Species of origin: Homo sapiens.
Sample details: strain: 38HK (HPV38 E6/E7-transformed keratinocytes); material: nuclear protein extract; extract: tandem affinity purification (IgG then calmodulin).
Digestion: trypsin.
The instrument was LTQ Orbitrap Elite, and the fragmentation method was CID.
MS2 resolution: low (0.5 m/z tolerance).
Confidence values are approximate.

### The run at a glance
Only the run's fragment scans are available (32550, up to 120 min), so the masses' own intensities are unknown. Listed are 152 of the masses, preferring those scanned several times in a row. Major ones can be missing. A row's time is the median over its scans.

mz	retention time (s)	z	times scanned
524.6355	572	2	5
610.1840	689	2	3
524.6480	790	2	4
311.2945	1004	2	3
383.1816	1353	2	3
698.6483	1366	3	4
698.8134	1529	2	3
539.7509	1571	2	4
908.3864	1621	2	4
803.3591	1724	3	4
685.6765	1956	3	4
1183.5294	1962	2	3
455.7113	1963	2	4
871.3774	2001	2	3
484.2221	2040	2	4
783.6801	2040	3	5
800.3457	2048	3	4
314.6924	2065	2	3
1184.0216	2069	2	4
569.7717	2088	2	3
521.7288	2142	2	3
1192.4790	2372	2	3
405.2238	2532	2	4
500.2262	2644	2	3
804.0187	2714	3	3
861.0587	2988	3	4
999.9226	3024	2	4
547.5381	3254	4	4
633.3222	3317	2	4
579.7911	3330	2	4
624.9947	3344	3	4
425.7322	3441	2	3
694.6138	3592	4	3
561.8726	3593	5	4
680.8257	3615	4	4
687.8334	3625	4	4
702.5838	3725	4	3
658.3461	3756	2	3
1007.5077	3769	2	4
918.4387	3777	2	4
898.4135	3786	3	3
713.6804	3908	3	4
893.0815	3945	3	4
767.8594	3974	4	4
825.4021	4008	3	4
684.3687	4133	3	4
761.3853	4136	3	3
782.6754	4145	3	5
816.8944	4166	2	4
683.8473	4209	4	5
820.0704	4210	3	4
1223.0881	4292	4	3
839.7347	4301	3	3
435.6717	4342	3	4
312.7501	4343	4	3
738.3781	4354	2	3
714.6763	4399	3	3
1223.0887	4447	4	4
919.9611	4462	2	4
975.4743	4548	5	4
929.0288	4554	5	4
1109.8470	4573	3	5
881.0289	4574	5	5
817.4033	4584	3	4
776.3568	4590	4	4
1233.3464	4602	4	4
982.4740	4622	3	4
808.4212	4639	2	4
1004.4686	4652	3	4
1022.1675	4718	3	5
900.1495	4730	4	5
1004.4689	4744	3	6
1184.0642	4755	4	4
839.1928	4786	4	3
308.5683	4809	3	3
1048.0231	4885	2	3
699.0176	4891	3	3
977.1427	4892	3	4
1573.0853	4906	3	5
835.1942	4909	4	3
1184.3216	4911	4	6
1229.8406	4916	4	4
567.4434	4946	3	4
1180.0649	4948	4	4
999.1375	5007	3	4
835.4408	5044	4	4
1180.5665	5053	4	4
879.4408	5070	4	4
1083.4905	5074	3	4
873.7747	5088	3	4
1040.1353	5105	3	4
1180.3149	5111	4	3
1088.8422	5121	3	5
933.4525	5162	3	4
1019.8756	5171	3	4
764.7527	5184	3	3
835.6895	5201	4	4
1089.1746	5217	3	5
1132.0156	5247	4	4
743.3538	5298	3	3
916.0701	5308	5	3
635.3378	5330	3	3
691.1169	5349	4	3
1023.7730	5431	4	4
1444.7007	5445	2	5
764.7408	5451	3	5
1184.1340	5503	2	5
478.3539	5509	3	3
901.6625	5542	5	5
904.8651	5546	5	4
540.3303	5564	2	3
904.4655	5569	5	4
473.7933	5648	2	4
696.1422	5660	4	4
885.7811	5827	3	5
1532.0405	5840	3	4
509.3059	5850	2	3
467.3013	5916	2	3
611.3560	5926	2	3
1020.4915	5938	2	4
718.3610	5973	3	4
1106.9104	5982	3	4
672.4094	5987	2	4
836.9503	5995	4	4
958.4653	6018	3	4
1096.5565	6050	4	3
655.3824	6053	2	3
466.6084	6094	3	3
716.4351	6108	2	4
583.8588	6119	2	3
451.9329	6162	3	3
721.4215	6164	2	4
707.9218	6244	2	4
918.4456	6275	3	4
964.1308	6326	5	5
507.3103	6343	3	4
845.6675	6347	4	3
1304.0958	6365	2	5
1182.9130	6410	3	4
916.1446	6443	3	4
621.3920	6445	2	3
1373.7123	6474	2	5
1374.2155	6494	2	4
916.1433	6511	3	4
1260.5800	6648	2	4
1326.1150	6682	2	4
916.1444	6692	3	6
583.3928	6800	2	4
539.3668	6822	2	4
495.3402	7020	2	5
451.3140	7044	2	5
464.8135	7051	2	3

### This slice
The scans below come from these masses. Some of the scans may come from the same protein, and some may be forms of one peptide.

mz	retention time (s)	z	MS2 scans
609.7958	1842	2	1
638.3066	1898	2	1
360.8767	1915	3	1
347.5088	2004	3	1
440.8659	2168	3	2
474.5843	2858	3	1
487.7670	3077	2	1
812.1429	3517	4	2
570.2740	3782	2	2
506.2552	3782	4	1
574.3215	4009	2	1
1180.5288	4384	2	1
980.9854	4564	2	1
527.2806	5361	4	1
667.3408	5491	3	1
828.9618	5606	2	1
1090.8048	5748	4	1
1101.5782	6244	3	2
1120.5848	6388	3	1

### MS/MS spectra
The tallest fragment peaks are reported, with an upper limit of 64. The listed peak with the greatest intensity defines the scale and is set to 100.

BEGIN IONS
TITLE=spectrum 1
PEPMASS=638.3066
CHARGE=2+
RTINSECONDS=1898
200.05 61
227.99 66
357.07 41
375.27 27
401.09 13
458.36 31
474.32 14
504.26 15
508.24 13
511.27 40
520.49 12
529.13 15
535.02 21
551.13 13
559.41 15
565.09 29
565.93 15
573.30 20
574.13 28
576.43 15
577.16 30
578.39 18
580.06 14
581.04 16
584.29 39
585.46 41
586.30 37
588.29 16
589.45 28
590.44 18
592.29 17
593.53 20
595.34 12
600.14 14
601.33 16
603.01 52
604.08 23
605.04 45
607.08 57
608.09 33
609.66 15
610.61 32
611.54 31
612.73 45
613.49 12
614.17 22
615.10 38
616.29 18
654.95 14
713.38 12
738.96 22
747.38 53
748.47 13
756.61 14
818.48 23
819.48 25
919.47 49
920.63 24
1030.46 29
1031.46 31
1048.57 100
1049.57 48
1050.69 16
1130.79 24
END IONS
Proposed peptide: [Carbamidomethyl]-VAETANEEEVK (prob. 0.70)
Protein: ATP-binding cassette sub-family E member 1 (ABCE1, P61221), if the peptide is right
Interpreted peaks:
375.27 y3
504.26 y4
747.38 y6
818.48 y7
919.47 y8
1048.57 y9
227.99 b2
357.07 b3
458.36 b4
529.13 b5
1030.46 b9
511.27 b5-H2O
200.05 a2
748.47 y6 M+1
920.63 y8 M+1
1049.57 y9 M+1

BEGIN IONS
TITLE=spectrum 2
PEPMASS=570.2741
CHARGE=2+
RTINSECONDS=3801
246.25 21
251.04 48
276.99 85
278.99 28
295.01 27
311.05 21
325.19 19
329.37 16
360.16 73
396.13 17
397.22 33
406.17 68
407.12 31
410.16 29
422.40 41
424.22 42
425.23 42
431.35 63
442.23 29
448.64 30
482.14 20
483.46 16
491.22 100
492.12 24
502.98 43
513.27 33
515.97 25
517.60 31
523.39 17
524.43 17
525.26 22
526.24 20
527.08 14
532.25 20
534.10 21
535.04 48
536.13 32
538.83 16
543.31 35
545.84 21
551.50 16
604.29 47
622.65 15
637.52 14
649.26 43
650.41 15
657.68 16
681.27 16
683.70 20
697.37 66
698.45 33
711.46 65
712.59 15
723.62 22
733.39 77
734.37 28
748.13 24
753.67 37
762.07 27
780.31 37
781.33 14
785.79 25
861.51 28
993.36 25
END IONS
Proposed peptide: DYQELMNVK (prob. 0.99)
Protein: Keratin, type II cytoskeletal 2 epidermal (KRT2, P35908) (or a close relative)
Interpreted peaks:
360.16 y3
491.22 y4
604.29 y5
733.39 y6
861.51 y7
431.35 y7(2+)
278.99 b2
649.26 b5
780.31 b6
993.36 b8
251.04 a2
246.25 y2 or y4(2+)
492.12 y4 M+1
650.41 b5 M+1
734.37 y6 M+1
781.33 b6 M+1

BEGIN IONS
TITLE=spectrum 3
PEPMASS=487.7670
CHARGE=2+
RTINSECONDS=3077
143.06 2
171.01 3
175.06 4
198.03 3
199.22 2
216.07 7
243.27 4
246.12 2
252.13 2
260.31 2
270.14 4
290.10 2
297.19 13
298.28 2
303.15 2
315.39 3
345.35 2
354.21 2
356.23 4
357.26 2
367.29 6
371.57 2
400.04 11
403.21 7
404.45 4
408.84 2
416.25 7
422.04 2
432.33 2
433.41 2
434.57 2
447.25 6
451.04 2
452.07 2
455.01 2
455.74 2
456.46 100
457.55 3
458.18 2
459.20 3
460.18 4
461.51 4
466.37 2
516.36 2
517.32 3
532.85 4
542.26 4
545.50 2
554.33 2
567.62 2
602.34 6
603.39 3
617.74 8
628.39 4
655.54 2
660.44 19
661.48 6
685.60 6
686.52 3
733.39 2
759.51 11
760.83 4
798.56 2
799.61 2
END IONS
Proposed peptide: [Carbamidomethyl]-GTVGSILDR (prob. 0.65)
Protein: ATP-binding cassette sub-family E member 1 (ABCE1, P61221), if the peptide is right
Interpreted peaks:
175.06 y1
290.10 y2
403.21 y3
516.36 y4
660.44 y6
759.51 y7
216.07 b2
315.39 b3
459.20 b5
685.60 b7
198.03 b2-H2O
297.19 b3-H2O
554.33 b6-H2O
661.48 y6 M+1
686.52 b7 M+1

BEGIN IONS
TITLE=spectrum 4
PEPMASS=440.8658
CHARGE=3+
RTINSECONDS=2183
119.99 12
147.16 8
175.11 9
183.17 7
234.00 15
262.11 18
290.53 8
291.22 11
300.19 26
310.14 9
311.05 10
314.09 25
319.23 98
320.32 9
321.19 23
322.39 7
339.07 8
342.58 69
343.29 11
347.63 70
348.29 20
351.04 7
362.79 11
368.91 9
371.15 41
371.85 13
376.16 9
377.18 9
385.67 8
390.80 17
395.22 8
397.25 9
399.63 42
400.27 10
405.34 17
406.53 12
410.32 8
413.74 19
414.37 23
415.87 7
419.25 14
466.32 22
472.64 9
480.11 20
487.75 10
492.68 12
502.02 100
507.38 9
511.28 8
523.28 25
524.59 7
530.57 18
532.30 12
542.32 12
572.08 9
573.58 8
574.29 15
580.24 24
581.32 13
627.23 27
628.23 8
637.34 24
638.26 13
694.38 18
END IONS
Proposed peptide: HGGGGGGFGGGGFGSR (prob. 0.99)
Protein: Keratin, type II cytoskeletal 2 epidermal (KRT2, P35908) (or a close relative)
Interpreted peaks:
175.11 y1
262.11 y2
319.23 y3
466.32 y4
523.28 y5
580.24 y6
290.53 y6(2+)
637.34 y7
694.38 y8
347.63 y8(2+)
480.11 b7
627.23 b8
314.09 b8(2+)
342.58 b9(2+)
371.15 b10(2+)
399.63 b11(2+)
502.02 b13(2+)
530.57 b14(2+)
395.22 a6
119.99 imm. F
628.23 b8 M+1
638.26 y7 M+1

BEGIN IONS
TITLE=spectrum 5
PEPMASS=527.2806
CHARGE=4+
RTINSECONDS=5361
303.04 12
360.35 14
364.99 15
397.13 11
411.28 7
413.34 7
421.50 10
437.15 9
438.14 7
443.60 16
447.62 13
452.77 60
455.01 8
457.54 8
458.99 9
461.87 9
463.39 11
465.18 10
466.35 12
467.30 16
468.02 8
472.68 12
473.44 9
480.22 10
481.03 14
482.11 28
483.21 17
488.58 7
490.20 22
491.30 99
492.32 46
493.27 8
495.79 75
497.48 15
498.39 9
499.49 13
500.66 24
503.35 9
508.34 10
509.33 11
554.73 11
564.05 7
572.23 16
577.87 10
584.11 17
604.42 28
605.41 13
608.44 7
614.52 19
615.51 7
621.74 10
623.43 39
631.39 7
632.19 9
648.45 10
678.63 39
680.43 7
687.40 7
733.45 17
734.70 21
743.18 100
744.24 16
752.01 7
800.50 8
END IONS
Against scan 2, the neutral mass is about 966.56 Da heavier. Recurring here: that scan's y3, y4, y5 and y6.
Proposed peptide: EDLARLLRDYQELMNVK (prob. 0.99)
Protein: Keratin, type II cytoskeletal 2 epidermal (KRT2, P35908) (or a close relative)
Interpreted peaks:
360.35 y3
491.30 y4
604.42 y5
733.45 y6
648.45 y10(2+)
623.43 b10(2+)
687.40 b11(2+)
752.01 b12(2+)
411.28 b4-H2O
680.43 b6-H2O
678.63 b11-H2O(2+)
743.18 b12-H2O(2+)
605.41 y5 M+1

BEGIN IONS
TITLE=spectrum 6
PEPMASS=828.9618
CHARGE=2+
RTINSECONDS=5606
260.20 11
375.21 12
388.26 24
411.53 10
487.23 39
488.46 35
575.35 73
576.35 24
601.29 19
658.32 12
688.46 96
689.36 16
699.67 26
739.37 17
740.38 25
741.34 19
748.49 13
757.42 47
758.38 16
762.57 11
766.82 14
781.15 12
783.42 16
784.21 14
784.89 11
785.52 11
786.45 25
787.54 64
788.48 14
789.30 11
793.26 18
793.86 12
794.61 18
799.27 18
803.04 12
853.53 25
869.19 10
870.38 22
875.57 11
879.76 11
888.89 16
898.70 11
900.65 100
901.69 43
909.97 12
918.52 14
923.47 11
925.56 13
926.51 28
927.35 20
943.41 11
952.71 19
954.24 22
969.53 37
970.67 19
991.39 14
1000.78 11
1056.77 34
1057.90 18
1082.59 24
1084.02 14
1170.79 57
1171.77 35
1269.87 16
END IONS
Proposed peptide: [Carbamidomethyl]-SDQVNGVLVLSLLDK (prob. 0.50); or SD[Carbamidomethyl]QVNGVLVLSLLDK (prob. 0.20)
Protein: Caveolae-associated protein 1 (CAVIN1, Q6NZI2), if the peptide is right
Interpreted peaks (first sequence):
375.21 y3
575.35 y5
688.46 y6
787.54 y7
900.65 y8
1056.77 y10
1170.79 y11
1269.87 y12
699.67 y13(2+)
260.20 b2
388.26 b3
487.23 b4
601.29 b5
658.32 b6
757.42 b7
870.38 b8
969.53 b9
1082.59 b10
739.37 b7-H2O
740.38 b7-NH3
853.53 b8-NH3
576.35 y5 M+1
689.36 y6 M+1
758.38 b7 M+1
788.48 y7 M+1
901.69 y8 M+1
970.67 b9 M+1
1057.90 y10 M+1
1171.77 y11 M+1

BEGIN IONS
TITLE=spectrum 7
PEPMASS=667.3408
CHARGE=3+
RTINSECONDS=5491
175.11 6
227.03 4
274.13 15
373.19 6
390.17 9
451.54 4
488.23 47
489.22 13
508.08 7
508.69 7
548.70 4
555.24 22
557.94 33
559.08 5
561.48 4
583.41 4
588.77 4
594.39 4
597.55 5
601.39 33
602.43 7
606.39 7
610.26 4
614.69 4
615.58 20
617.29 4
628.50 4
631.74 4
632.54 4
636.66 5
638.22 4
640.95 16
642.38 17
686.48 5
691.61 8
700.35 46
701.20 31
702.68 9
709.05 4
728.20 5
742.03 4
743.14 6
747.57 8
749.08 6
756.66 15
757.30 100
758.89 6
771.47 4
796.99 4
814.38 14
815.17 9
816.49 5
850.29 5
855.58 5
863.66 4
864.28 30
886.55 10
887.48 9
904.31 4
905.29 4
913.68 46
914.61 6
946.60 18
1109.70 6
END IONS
Proposed peptide: [Carbamidomethyl]-GHYTEGAELVDAVLDVVR (prob. 0.50); or GH[Carbamidomethyl]YTEGAELVDAVLDVVR (prob. 0.20)
Protein: Tubulin beta-4A chain (TUBB4A, P04350) (or a close relative), if the peptide is right
Interpreted peaks (first sequence):
175.11 y1
274.13 y2
373.19 y3
488.23 y4
601.39 y5
771.47 y7
886.55 y8
743.14 y14(2+)
557.94 b10(2+)
615.58 b11(2+)
757.30 b14(2+)
814.38 b15(2+)
864.28 b16(2+)
913.68 b17(2+)
583.41 y5-H2O
640.95 y12-H2O(2+)
700.35 y6 or b13(2+)
489.22 y4 M+1
602.43 y5 M+1

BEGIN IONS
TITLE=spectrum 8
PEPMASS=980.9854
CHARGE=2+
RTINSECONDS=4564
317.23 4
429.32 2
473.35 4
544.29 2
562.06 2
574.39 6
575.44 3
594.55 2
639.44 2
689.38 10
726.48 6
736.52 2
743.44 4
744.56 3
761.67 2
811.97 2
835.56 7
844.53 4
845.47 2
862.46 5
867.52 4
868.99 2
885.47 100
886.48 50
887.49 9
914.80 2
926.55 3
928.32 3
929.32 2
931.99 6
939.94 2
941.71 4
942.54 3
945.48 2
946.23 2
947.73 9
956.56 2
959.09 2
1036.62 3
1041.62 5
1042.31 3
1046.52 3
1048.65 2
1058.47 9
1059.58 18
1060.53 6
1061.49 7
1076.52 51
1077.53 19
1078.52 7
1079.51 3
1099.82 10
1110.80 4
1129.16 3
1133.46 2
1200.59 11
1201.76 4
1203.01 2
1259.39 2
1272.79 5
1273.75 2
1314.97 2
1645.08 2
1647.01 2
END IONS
Proposed peptide: [Carbamidomethyl]-GLLSDSMTDVPVDTGVAAR (prob. 0.35)
Protein: Tumor protein D54 (TPD52L2, O43399), if the peptide is right
Interpreted peaks:
317.23 y3
473.35 y5
574.39 y6
689.38 y7
885.47 y9
1099.82 y11
1200.59 y12
862.46 b8
1076.52 b10
1272.79 b12
743.44 b7-H2O
844.53 b8-H2O
1058.47 b10-H2O
845.47 b8-H2O M+1
886.48 y9 M+1
1077.53 b10 M+1
1201.76 y12 M+1
1273.75 b12 M+1

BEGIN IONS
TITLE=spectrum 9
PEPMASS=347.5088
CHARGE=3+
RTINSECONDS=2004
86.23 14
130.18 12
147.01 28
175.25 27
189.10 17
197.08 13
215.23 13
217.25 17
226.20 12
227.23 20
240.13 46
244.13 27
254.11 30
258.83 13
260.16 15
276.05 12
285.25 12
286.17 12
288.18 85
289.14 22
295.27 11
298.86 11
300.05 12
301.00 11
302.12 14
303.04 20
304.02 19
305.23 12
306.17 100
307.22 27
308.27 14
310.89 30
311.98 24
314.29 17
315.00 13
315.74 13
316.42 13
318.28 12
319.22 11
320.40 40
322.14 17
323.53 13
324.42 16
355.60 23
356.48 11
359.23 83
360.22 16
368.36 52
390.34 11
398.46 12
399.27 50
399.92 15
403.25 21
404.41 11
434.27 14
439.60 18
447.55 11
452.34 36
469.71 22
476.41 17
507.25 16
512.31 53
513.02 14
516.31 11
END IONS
Proposed peptide: QDSGHLDLR (prob. 0.98)
Protein: N(6)-adenosine-methyltransferase catalytic subunit METTL3 (METTL3, Q86U44)
Interpreted peaks:
175.25 y1
288.18 y2
403.25 y3
516.31 y4
258.83 y4(2+)
399.27 y7(2+)
244.13 b2
368.36 b7-H2O(2+)
86.23 imm. L/I

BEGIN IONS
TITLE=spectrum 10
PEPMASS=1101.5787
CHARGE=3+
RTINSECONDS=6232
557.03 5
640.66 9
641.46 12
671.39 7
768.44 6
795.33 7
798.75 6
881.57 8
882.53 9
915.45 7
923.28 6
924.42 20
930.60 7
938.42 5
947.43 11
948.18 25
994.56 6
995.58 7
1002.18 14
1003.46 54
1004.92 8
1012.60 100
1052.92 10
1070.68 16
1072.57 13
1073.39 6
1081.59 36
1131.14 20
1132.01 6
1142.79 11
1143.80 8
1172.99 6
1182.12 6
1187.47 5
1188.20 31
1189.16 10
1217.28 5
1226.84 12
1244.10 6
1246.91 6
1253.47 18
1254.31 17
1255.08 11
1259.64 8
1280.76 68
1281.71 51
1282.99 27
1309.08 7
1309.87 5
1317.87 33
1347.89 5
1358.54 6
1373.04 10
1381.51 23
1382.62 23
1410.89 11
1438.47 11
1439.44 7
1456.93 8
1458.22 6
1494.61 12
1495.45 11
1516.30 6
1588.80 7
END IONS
Proposed peptide: WELLQQMNVGTRPINLEPIFQGYIDSLK (prob. 0.99)
Protein: Keratin, type II cytoskeletal 2 epidermal (KRT2, P35908) (or a close relative)
Interpreted peaks:
795.33 y7
1070.68 y9
1280.76 y11
924.42 y16(2+)
1002.18 y17(2+)
1052.92 y18(2+)
1253.47 y22(2+)
1381.51 y24(2+)
1494.61 y26(2+)
1142.79 b9
1456.93 b12
947.43 b16(2+)
1003.46 b17-H2O(2+)
1143.80 b9 M+1
1281.71 y11 M+1

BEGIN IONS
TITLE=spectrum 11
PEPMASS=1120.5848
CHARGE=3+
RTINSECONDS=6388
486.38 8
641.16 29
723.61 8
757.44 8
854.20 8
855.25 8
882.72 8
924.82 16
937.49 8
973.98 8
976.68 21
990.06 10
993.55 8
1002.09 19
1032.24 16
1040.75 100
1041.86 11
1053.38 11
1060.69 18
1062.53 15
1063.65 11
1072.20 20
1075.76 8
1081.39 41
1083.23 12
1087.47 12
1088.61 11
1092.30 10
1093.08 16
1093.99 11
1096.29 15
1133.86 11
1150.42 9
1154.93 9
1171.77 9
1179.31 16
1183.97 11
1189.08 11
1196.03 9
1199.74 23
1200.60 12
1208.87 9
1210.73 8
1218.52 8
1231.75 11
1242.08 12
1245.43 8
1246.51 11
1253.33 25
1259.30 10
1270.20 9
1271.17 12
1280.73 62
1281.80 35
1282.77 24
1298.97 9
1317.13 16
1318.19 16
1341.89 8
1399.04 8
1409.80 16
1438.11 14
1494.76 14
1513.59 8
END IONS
Proposed peptide: [Carbamidomethyl]-WELLQQMNVGTRPINLEPIFQGYIDSLK (prob. 0.35)
Protein: Keratin, type II cytoskeletal 2 epidermal (KRT2, P35908) (or a close relative), if the peptide is right
Interpreted peaks:
1280.73 y11
641.16 y11(2+)
1409.80 y12
1002.09 y17(2+)
1081.39 y19(2+)
1253.33 y22(2+)
1317.13 y23(2+)
1438.11 y25(2+)
1494.76 y26(2+)
486.38 b3
1199.74 b9
757.44 b12(2+)
1040.75 b17(2+)
1200.60 b9 M+1
1281.80 y11 M+1

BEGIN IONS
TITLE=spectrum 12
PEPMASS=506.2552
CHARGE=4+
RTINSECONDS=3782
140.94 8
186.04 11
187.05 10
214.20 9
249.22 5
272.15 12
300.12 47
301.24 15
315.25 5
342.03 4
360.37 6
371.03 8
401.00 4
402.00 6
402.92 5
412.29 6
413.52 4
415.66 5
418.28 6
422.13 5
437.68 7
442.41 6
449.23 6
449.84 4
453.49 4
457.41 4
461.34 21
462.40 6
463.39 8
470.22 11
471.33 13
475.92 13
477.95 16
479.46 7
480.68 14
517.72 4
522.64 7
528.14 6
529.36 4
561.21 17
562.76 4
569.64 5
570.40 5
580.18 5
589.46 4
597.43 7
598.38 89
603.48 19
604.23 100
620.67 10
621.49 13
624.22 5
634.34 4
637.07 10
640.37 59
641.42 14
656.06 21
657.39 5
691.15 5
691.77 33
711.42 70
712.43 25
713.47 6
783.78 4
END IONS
Proposed peptide: NVQDAIADAEQRGEH[Carbamidomethyl]ALK (prob. 0.30); or NVQDAIADAE[Carbamidomethyl]QRGEHALK (prob. 0.25); or NVQDAIADAEQRGE[Carbamidomethyl]HALK (prob. 0.10)
Protein: Keratin, type II cytoskeletal 2 epidermal (KRT2, P35908) (or a close relative), if the peptide is right
Interpreted peaks (first sequence):
711.42 y6
598.38 y10(2+)
656.06 y11(2+)
691.77 y12(2+)
461.34 y12(3+)
561.21 y15(3+)
637.07 y17(3+)
214.20 b2
457.41 b4
186.04 a2

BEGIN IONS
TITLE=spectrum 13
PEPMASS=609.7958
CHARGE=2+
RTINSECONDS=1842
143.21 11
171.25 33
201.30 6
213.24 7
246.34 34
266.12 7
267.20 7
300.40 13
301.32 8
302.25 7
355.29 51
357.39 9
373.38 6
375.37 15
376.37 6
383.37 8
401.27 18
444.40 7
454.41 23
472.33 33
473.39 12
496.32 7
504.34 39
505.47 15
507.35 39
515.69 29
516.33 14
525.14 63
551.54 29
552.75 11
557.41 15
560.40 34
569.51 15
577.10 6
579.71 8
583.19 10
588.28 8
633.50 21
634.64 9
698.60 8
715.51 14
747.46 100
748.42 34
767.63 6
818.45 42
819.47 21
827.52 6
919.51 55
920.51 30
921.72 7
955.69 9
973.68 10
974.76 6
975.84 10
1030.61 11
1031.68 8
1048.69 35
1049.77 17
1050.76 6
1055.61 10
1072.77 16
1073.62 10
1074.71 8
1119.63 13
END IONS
Proposed peptide: VAETANEEEVK (prob. 0.99)
Protein: ATP-binding cassette sub-family E member 1 (ABCE1, P61221)
Interpreted peaks:
246.34 y2
375.37 y3
504.34 y4
633.50 y5
747.46 y6
818.45 y7
919.51 y8
1048.69 y9
525.14 y9(2+)
1119.63 y10
560.40 y10(2+)
171.25 b2
300.40 b3
401.27 b4
472.33 b5
715.51 b7
357.39 y3-H2O
1030.61 y9-H2O
551.54 y10-H2O(2+)
383.37 b4-H2O
454.41 b5-H2O
827.52 b8-NH3
1055.61 b10-NH3
143.21 a2
373.38 a4
444.40 a5
473.39 b5 M+1
505.47 y4 M+1
634.64 y5 M+1
748.42 y6 M+1
819.47 y7 M+1
920.51 y8 M+1
1031.68 y9-H2O M+1
1049.77 y9 M+1

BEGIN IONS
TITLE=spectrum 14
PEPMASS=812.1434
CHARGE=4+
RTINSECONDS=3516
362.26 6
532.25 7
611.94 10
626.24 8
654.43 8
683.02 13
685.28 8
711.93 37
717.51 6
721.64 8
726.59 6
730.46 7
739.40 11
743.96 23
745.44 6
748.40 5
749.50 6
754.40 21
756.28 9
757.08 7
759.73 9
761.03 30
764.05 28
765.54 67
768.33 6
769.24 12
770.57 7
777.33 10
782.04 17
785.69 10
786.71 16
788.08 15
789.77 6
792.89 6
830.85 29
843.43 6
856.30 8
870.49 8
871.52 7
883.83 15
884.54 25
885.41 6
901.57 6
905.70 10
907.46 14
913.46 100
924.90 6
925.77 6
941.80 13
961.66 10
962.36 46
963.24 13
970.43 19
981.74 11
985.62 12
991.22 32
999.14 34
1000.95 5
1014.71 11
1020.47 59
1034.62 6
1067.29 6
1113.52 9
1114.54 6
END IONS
Proposed peptide: STSSFSC[Carbamidomethyl]LSRHGGGGGGFGGGGFGSRSLVGLGGTK (prob. 0.99)
Protein: Keratin, type II cytoskeletal 2 epidermal (KRT2, P35908) (or a close relative)
Interpreted peaks:
362.26 y4
532.25 y6
754.40 y17(2+)
856.30 y19(2+)
884.54 y20(2+)
913.46 y21(2+)
941.80 y22(2+)
1067.29 y25(2+)
764.05 y26(3+)
991.22 y32(3+)
1113.52 b10
654.43 b12(2+)
683.02 b13(2+)
768.33 b16(2+)
905.70 b29(3+)
962.36 b31(3+)
726.59 y8-H2O
788.08 b17-H2O(2+)
870.49 b18(2+) or b8
970.43 y23(2+) or y10-NH3

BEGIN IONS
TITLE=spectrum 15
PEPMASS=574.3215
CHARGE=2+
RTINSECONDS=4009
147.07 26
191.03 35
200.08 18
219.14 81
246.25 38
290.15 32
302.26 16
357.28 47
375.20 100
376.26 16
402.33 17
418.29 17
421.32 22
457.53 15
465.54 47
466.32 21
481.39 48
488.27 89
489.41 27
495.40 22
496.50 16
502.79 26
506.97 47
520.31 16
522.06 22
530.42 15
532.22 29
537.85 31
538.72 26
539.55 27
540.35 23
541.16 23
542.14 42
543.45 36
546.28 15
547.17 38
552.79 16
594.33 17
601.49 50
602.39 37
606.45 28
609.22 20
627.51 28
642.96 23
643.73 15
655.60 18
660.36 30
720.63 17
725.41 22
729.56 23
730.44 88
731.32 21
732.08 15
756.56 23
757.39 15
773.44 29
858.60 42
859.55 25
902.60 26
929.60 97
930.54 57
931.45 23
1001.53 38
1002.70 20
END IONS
Proposed peptide: FAAQELIEVK (prob. 0.99)
Protein: N(6)-adenosine-methyltransferase catalytic subunit METTL3 (METTL3, Q86U44)
Interpreted peaks:
147.07 y1
246.25 y2
375.20 y3
488.27 y4
601.49 y5
730.44 y6
858.60 y7
929.60 y8
465.54 y8(2+)
219.14 b2
290.15 b3
418.29 b4
547.17 b5
660.36 b6
773.44 b7
902.60 b8
1001.53 b9
191.03 a2
376.26 y3 M+1
489.41 y4 M+1
731.32 y6 M+1
859.55 y7 M+1
930.54 y8 M+1
1002.70 b9 M+1

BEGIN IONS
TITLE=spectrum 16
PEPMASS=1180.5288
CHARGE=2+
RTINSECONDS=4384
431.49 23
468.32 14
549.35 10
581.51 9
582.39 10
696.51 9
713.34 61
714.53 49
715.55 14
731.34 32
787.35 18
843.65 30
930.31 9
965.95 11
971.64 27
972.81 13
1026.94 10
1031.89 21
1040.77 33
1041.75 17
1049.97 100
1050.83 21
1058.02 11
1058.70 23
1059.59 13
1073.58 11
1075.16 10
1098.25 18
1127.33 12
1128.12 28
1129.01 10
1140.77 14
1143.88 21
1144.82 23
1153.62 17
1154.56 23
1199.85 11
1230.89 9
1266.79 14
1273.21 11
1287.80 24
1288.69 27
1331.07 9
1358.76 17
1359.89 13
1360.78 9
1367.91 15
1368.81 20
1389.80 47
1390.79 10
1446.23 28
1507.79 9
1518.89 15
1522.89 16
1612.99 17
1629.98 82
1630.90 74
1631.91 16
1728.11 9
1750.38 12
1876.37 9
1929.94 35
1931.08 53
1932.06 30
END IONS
Proposed peptide: EN[Deamidated]GSDNLPSSAGSGDKPLSDPAPF (prob. 0.80); or ENGSDN[Deamidated]LPSSAGSGDKPLSDPAPF (prob. 0.10)
Protein: Tumor protein D54 (TPD52L2, O43399)
Interpreted peaks (first sequence):
431.49 y4
843.65 y8
971.64 y9
1143.88 y11
1230.89 y12
1287.80 y13
1358.76 y14
1629.98 y17
1058.70 y22(2+)
731.34 b7
1073.58 b11
1389.80 b15
1728.11 b18
1929.94 b20
1098.25 b23(2+)
1612.99 y17-NH3
713.34 b7-H2O
972.81 y9 M+1
1359.89 y14 M+1
1390.79 b15 M+1
1630.90 y17 M+1

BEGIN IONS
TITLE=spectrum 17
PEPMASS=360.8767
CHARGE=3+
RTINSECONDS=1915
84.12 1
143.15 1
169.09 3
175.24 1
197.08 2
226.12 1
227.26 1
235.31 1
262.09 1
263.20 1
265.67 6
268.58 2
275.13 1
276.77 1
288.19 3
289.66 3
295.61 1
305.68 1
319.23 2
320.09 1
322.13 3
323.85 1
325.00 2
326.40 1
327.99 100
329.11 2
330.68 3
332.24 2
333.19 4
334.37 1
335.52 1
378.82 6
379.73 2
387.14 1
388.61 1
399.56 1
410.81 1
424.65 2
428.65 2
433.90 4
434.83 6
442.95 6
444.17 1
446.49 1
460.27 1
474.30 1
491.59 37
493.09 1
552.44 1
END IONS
Proposed peptide: VPQPEGLGRK (prob. 0.95)
Protein: Isoform 4 of Plectin (PLEC, Q15149-4)
Interpreted peaks:
265.67 y5(2+)
378.82 y7(2+)
442.95 y8(2+)
491.59 y9(2+)
327.99 y9(3+)
433.90 y8-H2O(2+)
169.09 a2

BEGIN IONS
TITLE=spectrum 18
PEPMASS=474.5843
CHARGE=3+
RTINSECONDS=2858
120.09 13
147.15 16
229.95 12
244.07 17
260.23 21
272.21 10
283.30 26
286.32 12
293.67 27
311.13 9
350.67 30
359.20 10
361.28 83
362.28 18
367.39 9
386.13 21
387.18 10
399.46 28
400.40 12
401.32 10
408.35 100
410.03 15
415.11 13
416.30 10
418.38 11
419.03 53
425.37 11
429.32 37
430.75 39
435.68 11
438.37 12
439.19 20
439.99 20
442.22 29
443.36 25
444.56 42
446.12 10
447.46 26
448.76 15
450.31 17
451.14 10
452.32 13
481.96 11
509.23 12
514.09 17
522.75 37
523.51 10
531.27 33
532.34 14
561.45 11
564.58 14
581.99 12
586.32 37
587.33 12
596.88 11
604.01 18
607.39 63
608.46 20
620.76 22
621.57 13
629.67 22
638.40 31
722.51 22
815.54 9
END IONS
Proposed peptide: [Carbamidomethyl]-RTAAENDFVTLK (prob. 0.35); or RTAAE[Carbamidomethyl]NDFVTLK (prob. 0.15)
Protein: Keratin, type II cytoskeletal 2 epidermal (KRT2, P35908) (or a close relative), if the peptide is right
Interpreted peaks (first sequence):
147.15 y1
260.23 y2
361.28 y3
607.39 y5
722.51 y6
419.03 y7(2+)
586.32 b5
293.67 b5(2+)
350.67 b6(2+)
408.35 b7(2+)
481.96 b8(2+)
531.27 b9(2+)
581.99 b10(2+)
638.40 b11(2+)
429.32 a4
120.09 imm. F
362.28 y3 M+1
587.33 b5 M+1
608.46 y5 M+1

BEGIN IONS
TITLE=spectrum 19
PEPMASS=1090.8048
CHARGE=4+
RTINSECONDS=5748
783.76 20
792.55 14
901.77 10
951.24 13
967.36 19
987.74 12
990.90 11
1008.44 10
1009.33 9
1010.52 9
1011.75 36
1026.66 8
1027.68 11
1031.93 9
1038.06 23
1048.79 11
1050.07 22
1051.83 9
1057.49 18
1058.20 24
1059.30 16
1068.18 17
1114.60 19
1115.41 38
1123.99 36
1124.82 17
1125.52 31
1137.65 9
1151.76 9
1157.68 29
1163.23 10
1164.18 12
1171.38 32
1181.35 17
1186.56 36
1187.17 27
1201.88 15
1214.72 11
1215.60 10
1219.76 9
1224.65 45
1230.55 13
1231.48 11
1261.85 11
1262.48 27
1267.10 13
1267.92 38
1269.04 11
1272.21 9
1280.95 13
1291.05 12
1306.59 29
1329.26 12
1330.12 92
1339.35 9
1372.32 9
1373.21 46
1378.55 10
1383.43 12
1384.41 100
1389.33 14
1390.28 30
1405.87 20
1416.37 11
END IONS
Proposed peptide: VLYDAEISQIHQSVTDTN[Deamidated]VILSMDNSRNLDLDSIIAEVK (prob. 0.35); or VLYDAEISQIHQSVTDTNVILSMDNSRN[Deamidated]LDLDSIIAEVK (prob. 0.20); or VLYDAEISQIHQSVTDTNVILSMDNSRNLDLDSIIAEVK as its M+1 isotope (prob. 0.10); or VLYDAEISQIHQSVTDTNVILSMDN[Deamidated]SRNLDLDSIIAEVK (prob. 0.10)
Protein: Keratin, type II cytoskeletal 2 epidermal (KRT2, P35908) (or a close relative), if the peptide is right
Interpreted peaks (first sequence):
987.74 y9
1123.99 y20(2+)
1389.33 y25(2+)
1186.56 y32(3+)
792.55 b14(2+)
1171.38 b21(2+)
1214.72 b22(2+)
1125.52 b30(3+)
1267.92 b34(3+)
1058.20 b19(2+) or y19-H2O(2+)
1230.55 y22(2+) or b33(3+)

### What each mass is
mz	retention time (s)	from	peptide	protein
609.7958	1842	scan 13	VAETANEEEVK	ABCE1
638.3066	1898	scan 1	[Carbamidomethyl]-VAETANEEEVK (uncertain)	ABCE1, if the peptide is right
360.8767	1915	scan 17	VPQPEGLGRK	PLEC
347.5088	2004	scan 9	QDSGHLDLR	METTL3
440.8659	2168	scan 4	HGGGGGGFGGGGFGSR	KRT2 (or a close relative)
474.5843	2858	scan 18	[Carbamidomethyl]-RTAAENDFVTLK (only a guess)	KRT2 (or a close relative), if the peptide is right
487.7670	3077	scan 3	[Carbamidomethyl]-GTVGSILDR (uncertain)	ABCE1, if the peptide is right
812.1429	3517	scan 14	STSSFSC[Carbamidomethyl]LSRHGGGGGGFGGGGFGSRSLVGLGGTK	KRT2 (or a close relative)
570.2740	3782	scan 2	DYQELMNVK	KRT2 (or a close relative)
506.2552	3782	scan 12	NVQDAIADAEQRGEH[Carbamidomethyl]ALK (only a guess)	KRT2 (or a close relative), if the peptide is right
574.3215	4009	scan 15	FAAQELIEVK	METTL3
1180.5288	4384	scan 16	EN[Deamidated]GSDNLPSSAGSGDKPLSDPAPF (site uncertain)	TPD52L2
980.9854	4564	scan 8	[Carbamidomethyl]-GLLSDSMTDVPVDTGVAAR (only a guess)	TPD52L2, if the peptide is right
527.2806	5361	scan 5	EDLARLLRDYQELMNVK	KRT2 (or a close relative)
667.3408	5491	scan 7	[Carbamidomethyl]-GHYTEGAELVDAVLDVVR (only a guess)	TUBB4A (or a close relative), if the peptide is right
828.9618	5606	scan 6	[Carbamidomethyl]-SDQVNGVLVLSLLDK (only a guess)	CAVIN1, if the peptide is right
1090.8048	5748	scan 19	VLYDAEISQIHQSVTDTN[Deamidated]VILSMDNSRNLDLDSIIAEVK (only a guess)	KRT2 (or a close relative), if the peptide is right
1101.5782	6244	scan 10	WELLQQMNVGTRPINLEPIFQGYIDSLK	KRT2 (or a close relative)
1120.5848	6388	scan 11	[Carbamidomethyl]-WELLQQMNVGTRPINLEPIFQGYIDSLK (only a guess)	KRT2 (or a close relative), if the peptide is right

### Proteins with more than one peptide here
- Scans 2, 4, 5, 10 and 14: 5 peptides of Keratin, type II cytoskeletal 2 epidermal (KRT2, P35908). These scans cover residues 36-70, 210-237 and 454-470 of its 639 residues. 1 of the peptides could also come from a close relative. Scans 11, 12, 18 and 19 may belong here too.
- Scans 9 and 15: 2 peptides of N(6)-adenosine-methyltransferase catalytic subunit METTL3 (METTL3, Q86U44). These scans cover residues 28-36 and 123-132 of its 580 residues.